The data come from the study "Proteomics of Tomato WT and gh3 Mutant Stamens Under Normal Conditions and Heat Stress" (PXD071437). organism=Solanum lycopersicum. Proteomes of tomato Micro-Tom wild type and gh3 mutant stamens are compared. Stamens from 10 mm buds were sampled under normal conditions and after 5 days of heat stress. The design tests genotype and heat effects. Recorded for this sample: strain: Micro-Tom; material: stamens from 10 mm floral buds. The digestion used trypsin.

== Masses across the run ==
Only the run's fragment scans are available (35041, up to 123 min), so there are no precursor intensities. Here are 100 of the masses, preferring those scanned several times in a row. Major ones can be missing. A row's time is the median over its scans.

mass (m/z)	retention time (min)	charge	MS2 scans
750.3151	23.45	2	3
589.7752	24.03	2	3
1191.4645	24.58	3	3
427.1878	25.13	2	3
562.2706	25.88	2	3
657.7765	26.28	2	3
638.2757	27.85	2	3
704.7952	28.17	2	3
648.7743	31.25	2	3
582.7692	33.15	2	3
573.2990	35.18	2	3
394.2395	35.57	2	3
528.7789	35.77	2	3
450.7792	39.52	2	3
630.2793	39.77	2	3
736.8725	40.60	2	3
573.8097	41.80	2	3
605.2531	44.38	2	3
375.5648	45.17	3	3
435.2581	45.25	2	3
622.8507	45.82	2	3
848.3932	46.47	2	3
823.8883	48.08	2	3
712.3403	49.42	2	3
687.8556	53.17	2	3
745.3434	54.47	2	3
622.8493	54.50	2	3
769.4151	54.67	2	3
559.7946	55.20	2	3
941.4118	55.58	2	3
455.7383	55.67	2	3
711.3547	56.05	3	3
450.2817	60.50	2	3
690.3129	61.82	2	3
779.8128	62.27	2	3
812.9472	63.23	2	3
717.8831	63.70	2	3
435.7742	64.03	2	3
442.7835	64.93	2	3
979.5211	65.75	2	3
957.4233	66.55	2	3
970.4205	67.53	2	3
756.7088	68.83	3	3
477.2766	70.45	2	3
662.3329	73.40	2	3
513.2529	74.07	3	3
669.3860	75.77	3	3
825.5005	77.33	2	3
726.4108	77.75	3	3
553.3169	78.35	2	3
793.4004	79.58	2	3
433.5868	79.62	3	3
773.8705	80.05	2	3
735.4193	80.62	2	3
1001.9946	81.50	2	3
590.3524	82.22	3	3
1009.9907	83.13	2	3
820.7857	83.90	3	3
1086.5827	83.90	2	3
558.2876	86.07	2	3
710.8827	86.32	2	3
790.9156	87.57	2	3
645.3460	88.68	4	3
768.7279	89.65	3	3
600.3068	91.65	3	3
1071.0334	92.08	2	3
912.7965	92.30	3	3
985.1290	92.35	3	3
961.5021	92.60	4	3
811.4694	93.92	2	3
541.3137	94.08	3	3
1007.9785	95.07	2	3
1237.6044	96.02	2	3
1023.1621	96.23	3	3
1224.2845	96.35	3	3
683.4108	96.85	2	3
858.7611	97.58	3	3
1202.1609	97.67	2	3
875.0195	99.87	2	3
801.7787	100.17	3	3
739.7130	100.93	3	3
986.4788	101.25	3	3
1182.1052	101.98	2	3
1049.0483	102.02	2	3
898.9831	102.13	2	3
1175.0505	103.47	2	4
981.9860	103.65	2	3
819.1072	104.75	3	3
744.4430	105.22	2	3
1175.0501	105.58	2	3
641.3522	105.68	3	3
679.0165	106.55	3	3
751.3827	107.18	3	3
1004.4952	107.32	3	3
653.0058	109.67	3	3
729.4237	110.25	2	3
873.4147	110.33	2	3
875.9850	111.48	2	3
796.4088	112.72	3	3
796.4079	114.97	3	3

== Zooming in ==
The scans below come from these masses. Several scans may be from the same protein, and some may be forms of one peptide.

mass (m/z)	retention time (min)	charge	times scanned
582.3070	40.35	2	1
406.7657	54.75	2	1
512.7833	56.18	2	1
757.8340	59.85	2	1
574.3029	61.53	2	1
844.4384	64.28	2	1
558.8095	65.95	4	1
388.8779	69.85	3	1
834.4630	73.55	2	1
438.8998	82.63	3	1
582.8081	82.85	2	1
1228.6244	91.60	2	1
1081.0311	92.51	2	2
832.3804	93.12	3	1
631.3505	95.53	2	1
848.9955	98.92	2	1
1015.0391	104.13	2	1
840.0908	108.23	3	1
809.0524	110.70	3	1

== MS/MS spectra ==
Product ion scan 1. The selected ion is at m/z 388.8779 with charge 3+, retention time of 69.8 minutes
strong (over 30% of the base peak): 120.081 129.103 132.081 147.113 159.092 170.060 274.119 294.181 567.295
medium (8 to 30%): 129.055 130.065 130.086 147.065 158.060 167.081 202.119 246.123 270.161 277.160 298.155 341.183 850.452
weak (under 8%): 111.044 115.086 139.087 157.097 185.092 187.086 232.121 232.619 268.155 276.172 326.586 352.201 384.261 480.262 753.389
Marked peaks: 147.11 -> y1 +K | 294.18 -> y2 +F | 480.26 -> y3 +W | 567.30 -> y4 +S | 753.39 -> y6 +SV | 850.45 -> y7 +P | 129.10 -> y1-H2O | 130.09 -> y1-NH3 | 276.17 -> y2-H2O | 232.12 -> y3-NH3++ | 298.16 -> b2-NH3 | 157.10 -> PS-CO internal | 167.08 -> PS-H2O internal | 185.09 -> PS internal | 246.12 -> SW-CO internal | 274.12 -> SW internal | 120.08 -> immonium F | 159.09 -> immonium W
Candidate: WKPSVSWFK - near certain
Source protein: Photosystem I P700 chlorophyll a apoprotein A2 (psaB, Q2MIA1)

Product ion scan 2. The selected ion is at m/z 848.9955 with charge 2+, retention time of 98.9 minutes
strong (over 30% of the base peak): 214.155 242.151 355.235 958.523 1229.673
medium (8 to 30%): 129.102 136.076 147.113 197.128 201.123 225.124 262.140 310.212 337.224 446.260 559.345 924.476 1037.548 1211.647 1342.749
Marked peaks: 147.11 -> y1 +K | 262.14 -> y2 +D | 446.26 -> y4 +AL | 559.35 -> y5 +L | 958.52 -> y9 | 1229.67 -> y12 +GTI | 1342.75 -> y13 +I | 242.15 -> b2 +QL | 355.24 -> b3 +L | 129.10 -> y1-H2O | 225.12 -> b2-NH3 | 337.22 -> b3-H2O | 214.16 -> a2
Candidate: QLLIGTIGDQVLALDK - near certain
Source protein: ER membrane protein complex subunit 1 (A0A3Q7HWY2)

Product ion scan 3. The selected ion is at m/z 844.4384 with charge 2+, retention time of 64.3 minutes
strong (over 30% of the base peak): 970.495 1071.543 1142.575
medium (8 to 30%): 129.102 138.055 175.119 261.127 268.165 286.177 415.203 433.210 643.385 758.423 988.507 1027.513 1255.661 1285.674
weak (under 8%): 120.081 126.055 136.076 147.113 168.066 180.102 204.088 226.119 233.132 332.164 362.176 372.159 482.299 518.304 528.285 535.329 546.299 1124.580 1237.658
Marked peaks: 175.12 -> y1 +R | 643.39 -> y6 | 758.42 -> y7 +D | 970.50 -> y9 +PD | 1071.54 -> y10 +T | 1142.58 -> y11 +A | 1255.66 -> y12 +L | 286.18 -> b3 +ATL | 433.21 -> b4 +M[+15.9949] | 546.30 -> b5 +L | 1124.58 -> y11-H2O | 1237.66 -> y12-H2O | 268.17 -> b3-H2O | 415.20 -> b4-H2O | 482.30 -> b5-CH4SO | 528.29 -> b5-H2O | 518.30 -> a5 | 233.13 -> LM[+15.9949]-CO internal | 261.13 -> LM[+15.9949] internal | 332.16 -> M[+15.9949]LA internal | 362.18 -> TLM[+15.9949] internal
Candidate: ATLM[+15.9949]LATPDDVAAVQR - near certain
Source protein: ER membrane protein complex subunit 1 (A0A3Q7HWY2)

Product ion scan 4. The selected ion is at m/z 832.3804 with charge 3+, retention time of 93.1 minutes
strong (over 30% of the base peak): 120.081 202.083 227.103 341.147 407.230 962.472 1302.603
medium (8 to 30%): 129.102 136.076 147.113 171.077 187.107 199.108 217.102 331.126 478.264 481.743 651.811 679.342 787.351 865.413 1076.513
Marked peaks: 147.11 -> y1 +K | 407.23 -> y3 +PY | 478.26 -> y4 +A | 679.34 -> y6 +SN | 865.41 -> y7 +W | 962.47 -> y8 +P | 481.74 -> y8++ | 1076.51 -> y9 +N | 1302.60 -> y11 +PE | 651.81 -> y11++ | 202.08 -> b2 +SN | 331.13 -> b3 +E | 787.35 -> b7 | 129.10 -> y1-H2O | 199.11 -> PE-CO internal | 227.10 -> PE internal | 341.15 -> PEN internal | 120.08 -> immonium F | 136.08 -> immonium Y
Candidate: SNELDDLFSTAPENPWSNAPYK - near certain
Source protein: Mitochondrial Rho GTPase (A0A3Q7EN57)

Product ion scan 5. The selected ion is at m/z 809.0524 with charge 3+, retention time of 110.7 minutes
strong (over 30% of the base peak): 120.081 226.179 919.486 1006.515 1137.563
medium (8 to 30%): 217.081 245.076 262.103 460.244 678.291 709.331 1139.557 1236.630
Marked peaks: 709.33 -> y5 | 919.49 -> y7 +PI | 460.24 -> y7++ | 1006.52 -> y8 +S | 1137.56 -> y9 +M | 1236.63 -> y10 +V | 245.08 -> b2 +DE | 217.08 -> a2 | 120.08 -> immonium F
Candidate: DEQYPVSLEQVMSPIMQQFR - very likely
Source protein: Mitochondrial Rho GTPase (A0A3Q7EN57)

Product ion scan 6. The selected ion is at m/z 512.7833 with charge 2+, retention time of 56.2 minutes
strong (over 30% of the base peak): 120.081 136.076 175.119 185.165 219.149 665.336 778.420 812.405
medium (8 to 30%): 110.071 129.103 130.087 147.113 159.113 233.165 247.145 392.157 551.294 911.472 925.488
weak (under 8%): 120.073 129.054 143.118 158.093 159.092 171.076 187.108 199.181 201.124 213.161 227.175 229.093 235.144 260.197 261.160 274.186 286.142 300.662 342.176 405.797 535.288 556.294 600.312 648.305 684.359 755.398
Marked peaks: 175.12 -> y1 +R | 274.19 -> y2 +V | 551.29 -> y4 +NY | 665.34 -> y5 +N | 778.42 -> y6 +I | 925.49 -> y7 +F | 247.15 -> b2 +VF | 158.09 -> y1-NH3 | 648.31 -> y5-NH3 | 219.15 -> a2 | 229.09 -> NN internal | 233.17 -> FI-CO internal | 261.16 -> FI internal | 342.18 -> INN internal | 392.16 -> NNY internal | 120.08 -> immonium F | 136.08 -> immonium Y
Candidate: VFINNYVR - near certain
Source protein: ER membrane protein complex subunit 1 (A0A3Q7HWY2)

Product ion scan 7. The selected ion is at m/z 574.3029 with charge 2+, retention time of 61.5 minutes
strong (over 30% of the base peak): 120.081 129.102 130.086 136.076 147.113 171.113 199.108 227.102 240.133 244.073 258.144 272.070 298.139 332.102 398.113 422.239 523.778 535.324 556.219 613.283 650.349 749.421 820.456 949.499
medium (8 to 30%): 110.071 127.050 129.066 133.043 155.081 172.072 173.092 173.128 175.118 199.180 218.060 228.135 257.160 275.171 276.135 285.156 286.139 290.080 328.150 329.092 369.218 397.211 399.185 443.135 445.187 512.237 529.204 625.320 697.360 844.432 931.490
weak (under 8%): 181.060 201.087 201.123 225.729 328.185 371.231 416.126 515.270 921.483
Marked peaks: 147.11 -> y1 +K | 275.17 -> y2 +Q | 422.24 -> y3 +F | 535.32 -> y4 +I | 650.35 -> y5 +D | 749.42 -> y6 +V | 820.46 -> y7 +A | 949.50 -> y8 +E | 523.78 -> y9++ +P | 199.11 -> b2 +TP | 328.15 -> b3 +E | 399.19 -> b4 +A | 613.28 -> b6 +VD | 129.10 -> y1-H2O | 130.09 -> y1-NH3 | 257.16 -> y2-H2O | 258.14 -> y2-NH3 | 931.49 -> y8-H2O | 515.27 -> y9-NH3++ | 171.11 -> a2 | 173.09 -> EA-CO internal | 201.09 -> EA internal | 227.10 -> PE internal | 276.14 -> FQ internal | 286.14 -> AVD internal | 298.14 -> PEA internal | 328.19 -> VDI internal | 397.21 -> PEAV internal | 512.24 -> PEAVD internal | 625.32 -> PEAVDI internal | 120.08 -> immonium F
Candidate: TPEAVDIFQK - near certain
Source protein: ER membrane protein complex subunit 1 (A0A3Q7HWY2)

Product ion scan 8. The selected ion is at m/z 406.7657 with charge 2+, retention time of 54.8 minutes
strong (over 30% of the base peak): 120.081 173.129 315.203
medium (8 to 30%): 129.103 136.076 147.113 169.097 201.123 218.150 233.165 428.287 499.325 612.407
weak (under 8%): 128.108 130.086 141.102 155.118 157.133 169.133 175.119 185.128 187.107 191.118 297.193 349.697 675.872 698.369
Marked peaks: 147.11 -> y1 +K | 218.15 -> y2 +A | 315.20 -> y3 +P | 428.29 -> y4 +I | 499.33 -> y5 +A | 612.41 -> y6 +I | 201.12 -> b2 +SI | 129.10 -> y1-H2O | 130.09 -> y1-NH3 | 297.19 -> y3-H2O | 173.13 -> a2 | 141.10 -> PA-CO internal | 157.13 -> IA-CO internal | 169.10 -> PA internal | 185.13 -> IA internal
Candidate: SIIAIPAK - near certain
Source protein: ER membrane protein complex subunit 1 (A0A3Q7HWY2)

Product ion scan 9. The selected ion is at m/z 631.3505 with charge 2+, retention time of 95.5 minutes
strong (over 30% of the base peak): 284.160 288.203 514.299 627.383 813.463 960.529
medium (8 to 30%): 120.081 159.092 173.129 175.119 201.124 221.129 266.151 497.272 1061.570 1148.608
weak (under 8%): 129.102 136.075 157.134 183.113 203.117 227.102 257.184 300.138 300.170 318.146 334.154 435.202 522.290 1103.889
Marked peaks: 175.12 -> y1 +R | 288.20 -> y2 +L | 514.30 -> y4 +PE | 627.38 -> y5 +L | 813.46 -> y6 +W | 960.53 -> y7 +F | 1061.57 -> y8 +T | 1148.61 -> y9 +S | 201.12 -> b2 +LS | 497.27 -> y4-NH3 | 522.29 -> y8-H2O++ | 183.11 -> b2-H2O | 284.16 -> b3-H2O | 173.13 -> a2 | 227.10 -> PE internal | 300.17 -> WL internal | 334.15 -> FW internal | 435.20 -> TFW internal | 120.08 -> immonium F | 159.09 -> immonium W
Candidate: LSTFWLPELR - near certain
Source protein: Mitochondrial Rho GTPase (A0A3Q7EN57)

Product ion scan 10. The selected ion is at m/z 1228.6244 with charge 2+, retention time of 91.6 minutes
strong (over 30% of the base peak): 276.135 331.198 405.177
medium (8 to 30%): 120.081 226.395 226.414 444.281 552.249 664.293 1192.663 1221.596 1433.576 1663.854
Marked peaks: 331.20 -> y3 +PSK | 444.28 -> y4 +L | 1663.85 -> y16 | 276.14 -> b2 +FQ | 405.18 -> b3 +E | 552.25 -> b4 +F | 120.08 -> immonium F
Candidate: FQEFQISDLQGYSGEAVLLPSK - very likely
Source protein: ER membrane protein complex subunit 1 (A0A3Q7HWY2)

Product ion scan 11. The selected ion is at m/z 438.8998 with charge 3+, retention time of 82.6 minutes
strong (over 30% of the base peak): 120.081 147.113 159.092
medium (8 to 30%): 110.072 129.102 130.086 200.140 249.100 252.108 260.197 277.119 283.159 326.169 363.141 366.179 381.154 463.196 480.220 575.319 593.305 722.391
Marked peaks: 147.11 -> y1 +K | 260.20 -> y2 +L | 575.32 -> y4 +EW | 722.39 -> y5 +F | 366.18 -> b3 +VEH | 480.22 -> b4 +N | 593.31 -> b5 +L | 129.10 -> y1-H2O | 130.09 -> y1-NH3 | 463.20 -> b4-NH3 | 252.11 -> HN internal | 277.12 -> FE internal | 363.14 -> EHN-H2O internal | 381.15 -> EHN internal | 110.07 -> immonium H | 120.08 -> immonium F | 159.09 -> immonium W
Candidate: VEHNLFEWLK - near certain
Source protein: ER membrane protein complex subunit 1 (A0A3Q7HWY2)

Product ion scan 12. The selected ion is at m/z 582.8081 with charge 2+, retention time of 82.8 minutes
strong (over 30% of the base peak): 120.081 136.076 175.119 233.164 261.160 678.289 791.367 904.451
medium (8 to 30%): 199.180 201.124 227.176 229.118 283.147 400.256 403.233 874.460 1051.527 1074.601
Marked peaks: 175.12 -> y1 +R | 403.23 -> y3 +LD | 678.29 -> y5 +C[+57.0215]D | 791.37 -> y6 +L | 904.45 -> y7 +I | 1051.53 -> y8 +F | 261.16 -> b2 +IF | 233.16 -> a2 | 199.18 -> IL-CO internal | 201.12 -> DL-CO internal | 227.18 -> IL internal | 229.12 -> DL internal | 120.08 -> immonium F
Candidate: IFILC[+57.0215]DLDR - near certain
Source protein: Mitochondrial Rho GTPase (A0A3Q7EN57)

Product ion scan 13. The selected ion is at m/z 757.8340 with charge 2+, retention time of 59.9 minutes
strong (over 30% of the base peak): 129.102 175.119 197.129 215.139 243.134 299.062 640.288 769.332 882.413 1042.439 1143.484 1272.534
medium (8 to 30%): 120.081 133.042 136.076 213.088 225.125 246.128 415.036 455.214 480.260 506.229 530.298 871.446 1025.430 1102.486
Marked peaks: 175.12 -> y1 +R | 480.26 -> y4 +SAF | 640.29 -> y5 +C[+57.0215] | 769.33 -> y6 +E | 882.41 -> y7 +I | 1042.44 -> y8 +C[+57.0215] | 1143.48 -> y9 +T | 1272.53 -> y10 +E | 243.13 -> b2 +EI | 225.13 -> b2-H2O | 455.21 -> b4-H2O | 215.14 -> a2 | 120.08 -> immonium F | 133.04 -> immonium C(cam)
Candidate: EIETC[+57.0215]IEC[+57.0215]SAFR - near certain
Source protein: Mitochondrial Rho GTPase (A0A3Q7EN57)

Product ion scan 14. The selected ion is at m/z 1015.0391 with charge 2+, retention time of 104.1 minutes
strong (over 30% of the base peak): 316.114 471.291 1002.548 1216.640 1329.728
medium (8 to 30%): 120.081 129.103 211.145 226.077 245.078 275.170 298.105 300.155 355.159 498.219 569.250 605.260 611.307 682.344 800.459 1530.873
Marked peaks: 275.17 -> y2 +QK | 471.29 -> y4 +PV | 800.46 -> y7 +SEL | 1002.55 -> y9 +TT | 1216.64 -> y11 +DV | 1329.73 -> y12 +I | 245.08 -> b2 +ED | 316.11 -> b3 +A | 129.10 -> y1-H2O | 298.11 -> b3-H2O | 569.25 -> b6-H2O | 682.34 -> b7-H2O | 211.15 -> LP internal | 300.16 -> DAL internal
Candidate: EDALASIIDVTTSELPVQK - very likely
Source protein: ER membrane protein complex subunit 1 (A0A3Q7HWY2)

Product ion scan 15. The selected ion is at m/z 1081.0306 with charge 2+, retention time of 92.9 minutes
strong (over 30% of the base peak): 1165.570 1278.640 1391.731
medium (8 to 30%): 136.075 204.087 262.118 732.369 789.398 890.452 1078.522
Marked peaks: 732.37 -> y7 | 789.40 -> y8 +G | 890.45 -> y9 +T | 1078.52 -> y11 +ST | 1165.57 -> y12 +S | 1278.64 -> y13 +L | 1391.73 -> y14 +L | 262.12 -> FN internal | 136.08 -> immonium Y
Candidate: TSYGFDVLLSSTTGPAFNAGR - very likely
Source protein: Photosystem I P700 chlorophyll a apoprotein A2 (psaB, Q2MIA1)

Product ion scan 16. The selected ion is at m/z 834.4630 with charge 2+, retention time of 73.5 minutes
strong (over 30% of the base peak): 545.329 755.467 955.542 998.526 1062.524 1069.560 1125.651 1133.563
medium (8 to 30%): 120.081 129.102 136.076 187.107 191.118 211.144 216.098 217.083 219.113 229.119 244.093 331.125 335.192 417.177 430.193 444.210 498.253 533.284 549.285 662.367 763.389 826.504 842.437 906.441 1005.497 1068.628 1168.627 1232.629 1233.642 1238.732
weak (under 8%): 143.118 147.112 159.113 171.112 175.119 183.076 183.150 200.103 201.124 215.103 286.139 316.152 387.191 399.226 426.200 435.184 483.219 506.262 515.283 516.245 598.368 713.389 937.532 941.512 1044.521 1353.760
Marked peaks: 147.11 -> y1 +K | 335.19 -> y3 +ST | 545.33 -> y5 +PI | 755.47 -> y7 +PI | 826.50 -> y8 +A | 955.54 -> y9 +E | 1068.63 -> y10 +I | 1125.65 -> y11 +G | 1238.73 -> y12 +L | 1353.76 -> y13 +D | 187.11 -> b2 +VS | 430.19 -> b4 +QD | 713.39 -> b7 +LGI | 129.10 -> y1-H2O | 937.53 -> y9-H2O | 159.11 -> a2 | 286.14 -> DLG internal | 331.13 -> SQD internal | 399.23 -> DLGI internal | 444.21 -> SQDL internal
Candidate: VSQDLGIEAPIPISTK - near certain
Source protein: Mitochondrial Rho GTPase (A0A3Q7EN57)
Likely interfering peptide: FASEVAGVEDLGM[+15.9949]LGR [z=2] - 175.12 -> y1 | 219.11 -> b2 | 435.18 -> b4 | 662.37 -> y6 | 1005.50 -> y9 | 1062.52 -> y10 | 1133.56 -> y11 | 1232.63 -> y12

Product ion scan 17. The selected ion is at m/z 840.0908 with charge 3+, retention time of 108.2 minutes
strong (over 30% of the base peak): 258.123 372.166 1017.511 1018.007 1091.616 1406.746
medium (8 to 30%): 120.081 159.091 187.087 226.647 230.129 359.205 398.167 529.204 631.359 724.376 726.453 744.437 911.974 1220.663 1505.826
Marked peaks: 359.21 -> y3 +PSR | 631.36 -> y6 +GSK | 744.44 -> y7 +L | 1091.62 -> y10 +SFL | 1220.66 -> y11 +E | 1406.75 -> y12 +W | 1505.83 -> y13 +V | 1017.51 -> y18++ | 258.12 -> b2 +AW | 372.17 -> b3 +N | 230.13 -> a2 | 398.17 -> PDGQ internal | 529.20 -> PDGQM internal | 120.08 -> immonium F | 159.09 -> immonium W | 1018.01 -> y18++ M+1
Candidate: AWNLPDGQMVWESFLLGSKPSR - very likely
Source protein: ER membrane protein complex subunit 1 (A0A3Q7HWY2)

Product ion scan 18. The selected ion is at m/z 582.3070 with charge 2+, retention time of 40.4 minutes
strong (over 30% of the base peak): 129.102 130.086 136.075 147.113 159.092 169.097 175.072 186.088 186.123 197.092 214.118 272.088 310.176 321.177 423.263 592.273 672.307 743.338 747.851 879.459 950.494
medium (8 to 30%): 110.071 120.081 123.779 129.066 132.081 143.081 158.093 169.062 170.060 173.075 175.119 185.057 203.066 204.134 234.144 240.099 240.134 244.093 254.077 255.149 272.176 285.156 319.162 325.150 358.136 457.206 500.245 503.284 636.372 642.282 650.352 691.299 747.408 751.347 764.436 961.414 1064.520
Marked peaks: 147.11 -> y1 +K | 310.18 -> y2 +Y | 423.26 -> y3 +L | 636.37 -> y5 +NV | 764.44 -> y6 +Q | 879.46 -> y7 +D | 950.49 -> y8 +A | 214.12 -> b2 +VN | 285.16 -> b3 +A | 642.28 -> b6 +DQN | 129.10 -> y1-H2O | 130.09 -> y1-NH3 | 747.41 -> y6-NH3 | 197.09 -> b2-NH3 | 186.12 -> a2 | 358.14 -> DQN internal | 457.21 -> DQNV internal | 136.08 -> immonium Y
Candidate: VNADQNVLYK - near certain
Source protein: ER membrane protein complex subunit 1 (A0A3Q7HWY2)
Likely interfering peptide: DSSMAGYMSSK [z=2] - 203.07 -> b2 | 234.14 -> y2 | 321.18 -> y3 | 672.31 -> y6 | 743.34 -> y7 | 961.41 -> y9

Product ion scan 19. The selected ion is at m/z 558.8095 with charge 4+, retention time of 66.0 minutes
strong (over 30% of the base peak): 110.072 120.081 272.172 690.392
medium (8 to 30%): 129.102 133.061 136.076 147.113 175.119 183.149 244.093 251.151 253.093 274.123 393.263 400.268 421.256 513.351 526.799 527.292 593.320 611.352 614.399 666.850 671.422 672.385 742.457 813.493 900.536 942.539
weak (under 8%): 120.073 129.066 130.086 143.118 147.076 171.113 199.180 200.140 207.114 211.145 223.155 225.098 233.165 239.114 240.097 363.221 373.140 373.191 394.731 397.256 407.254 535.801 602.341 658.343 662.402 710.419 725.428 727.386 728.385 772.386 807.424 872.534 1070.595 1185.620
Marked peaks: 175.12 -> y1 +R | 272.17 -> y2 +P | 400.27 -> y3 +K | 513.35 -> y4 +L | 614.40 -> y5 +T | 742.46 -> y6 +Q | 813.49 -> y7 +A | 407.25 -> y7++ | 942.54 -> y8 +E | 1070.60 -> y9 +Q | 535.80 -> y9++ | 1185.62 -> y10 +D | 593.32 -> y10++ | 666.85 -> y11++ +F | 171.11 -> b2 +AV | 421.26 -> b4 +LH | 690.39 -> b7 +PTA | 900.54 -> b9 +PL | 725.43 -> y6-NH3 | 363.22 -> y6-NH3++ | 526.80 -> y9-H2O++ | 527.29 -> y9-NH3++ | 672.39 -> b7-H2O | 143.12 -> a2 | 393.26 -> a4 | 662.40 -> a7 | 872.53 -> a9 | 183.15 -> PL-CO internal | 211.15 -> PL internal | 223.16 -> LH-CO internal | 244.09 -> DQ internal | 251.15 -> LH internal | 110.07 -> immonium H | 120.08 -> immonium F
Candidate: AVLHPTAPLFDQEAQTLKPR - near certain
Source protein: Mitochondrial Rho GTPase (A0A3Q7EN57)

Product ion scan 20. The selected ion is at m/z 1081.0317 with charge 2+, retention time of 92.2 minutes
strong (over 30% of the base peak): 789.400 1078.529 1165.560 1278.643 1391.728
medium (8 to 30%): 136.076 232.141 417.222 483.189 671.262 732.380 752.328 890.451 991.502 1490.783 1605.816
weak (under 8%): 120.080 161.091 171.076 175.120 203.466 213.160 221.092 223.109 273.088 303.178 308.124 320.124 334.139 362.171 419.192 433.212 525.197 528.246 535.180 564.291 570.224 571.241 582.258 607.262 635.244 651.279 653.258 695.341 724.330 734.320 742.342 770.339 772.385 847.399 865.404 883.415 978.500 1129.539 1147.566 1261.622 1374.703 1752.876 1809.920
The same precursor as scan 15. The peaks in common include scan 15's y7, y8, y9, y11, y12, y13 and y14.
Marked peaks: 175.12 -> y1 +R | 232.14 -> y2 +G | 303.18 -> y3 +A | 417.22 -> y4 +N | 564.29 -> y5 +F | 732.38 -> y7 +PA | 789.40 -> y8 +G | 890.45 -> y9 +T | 991.50 -> y10 +T | 1078.53 -> y11 +S | 1165.56 -> y12 +S | 1278.64 -> y13 +L | 1391.73 -> y14 +L | 1490.78 -> y15 +V | 1605.82 -> y16 +D | 1752.88 -> y17 +F | 1809.92 -> y18 +G | 671.26 -> b6 | 770.34 -> b7 +V | 883.42 -> b8 +L | 772.39 -> y8-NH3 | 1147.57 -> y12-H2O | 1261.62 -> y13-NH3 | 1374.70 -> y14-NH3 | 171.08 -> b2-H2O | 334.14 -> b3-H2O | 653.26 -> b6-H2O | 752.33 -> b7-H2O | 865.40 -> b8-H2O | 978.50 -> b9-H2O | 161.09 -> a2 | 742.34 -> a7 | 213.16 -> VL internal | 221.09 -> YG internal | 308.12 -> SYG internal | 320.12 -> GFD internal | 362.17 -> FDV internal | 419.19 -> GFDV internal | 483.19 -> YGFD internal | 120.08 -> immonium F | 136.08 -> immonium Y
Candidate: TSYGFDVLLSSTTGPAFNAGR - near certain
Source protein: Photosystem I P700 chlorophyll a apoprotein A2 (psaB, Q2MIA1)

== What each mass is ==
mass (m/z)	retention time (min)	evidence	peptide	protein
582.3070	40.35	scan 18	VNADQNVLYK	ER membrane protein complex subunit 1 (A0A3Q7HWY2)
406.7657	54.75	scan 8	SIIAIPAK	ER membrane protein complex subunit 1 (A0A3Q7HWY2)
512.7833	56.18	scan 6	VFINNYVR	ER membrane protein complex subunit 1 (A0A3Q7HWY2)
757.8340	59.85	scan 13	EIETC[+57.0215]IEC[+57.0215]SAFR	Mitochondrial Rho GTPase (A0A3Q7EN57)
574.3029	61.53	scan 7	TPEAVDIFQK	ER membrane protein complex subunit 1 (A0A3Q7HWY2)
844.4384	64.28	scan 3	ATLM[+15.9949]LATPDDVAAVQR	ER membrane protein complex subunit 1 (A0A3Q7HWY2)
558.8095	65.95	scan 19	AVLHPTAPLFDQEAQTLKPR	Mitochondrial Rho GTPase (A0A3Q7EN57)
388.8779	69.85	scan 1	WKPSVSWFK	psaB
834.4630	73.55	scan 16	VSQDLGIEAPIPISTK	Mitochondrial Rho GTPase (A0A3Q7EN57)
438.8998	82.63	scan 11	VEHNLFEWLK	ER membrane protein complex subunit 1 (A0A3Q7HWY2)
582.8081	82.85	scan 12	IFILC[+57.0215]DLDR	Mitochondrial Rho GTPase (A0A3Q7EN57)
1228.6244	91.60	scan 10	FQEFQISDLQGYSGEAVLLPSK	ER membrane protein complex subunit 1 (A0A3Q7HWY2)
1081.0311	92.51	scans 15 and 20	TSYGFDVLLSSTTGPAFNAGR	psaB
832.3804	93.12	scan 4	SNELDDLFSTAPENPWSNAPYK	Mitochondrial Rho GTPase (A0A3Q7EN57)
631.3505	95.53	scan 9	LSTFWLPELR	Mitochondrial Rho GTPase (A0A3Q7EN57)
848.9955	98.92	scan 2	QLLIGTIGDQVLALDK	ER membrane protein complex subunit 1 (A0A3Q7HWY2)
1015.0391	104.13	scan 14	EDALASIIDVTTSELPVQK	ER membrane protein complex subunit 1 (A0A3Q7HWY2)
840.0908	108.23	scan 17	AWNLPDGQMVWESFLLGSKPSR	ER membrane protein complex subunit 1 (A0A3Q7HWY2)
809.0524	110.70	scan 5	DEQYPVSLEQVMSPIMQQFR	Mitochondrial Rho GTPase (A0A3Q7EN57)

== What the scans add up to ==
- Scans 1, 15 and 20: 2 peptides of Photosystem I P700 chlorophyll a apoprotein A2 (psaB, Q2MIA1). These scans cover residues 161-169 and 470-490 of its 734 residues.
- Scans 2, 3, 6, 7, 8, 10, 11, 14, 17 and 18: 10 peptides of ER membrane protein complex subunit 1 (A0A3Q7HWY2). These scans cover residues 109-130, 259-280, 370-377, 408-426, 434-443, 464-479, 628-637, 708-717, 862-877 and 923-930 of its 995 residues.
- Scans 4, 5, 9, 12, 13, 16 and 19: 7 peptides of Mitochondrial Rho GTPase (A0A3Q7EN57). These scans cover residues 104-113, 132-163, 177-196, 204-212, 354-375 and 586-601 of its 671 residues.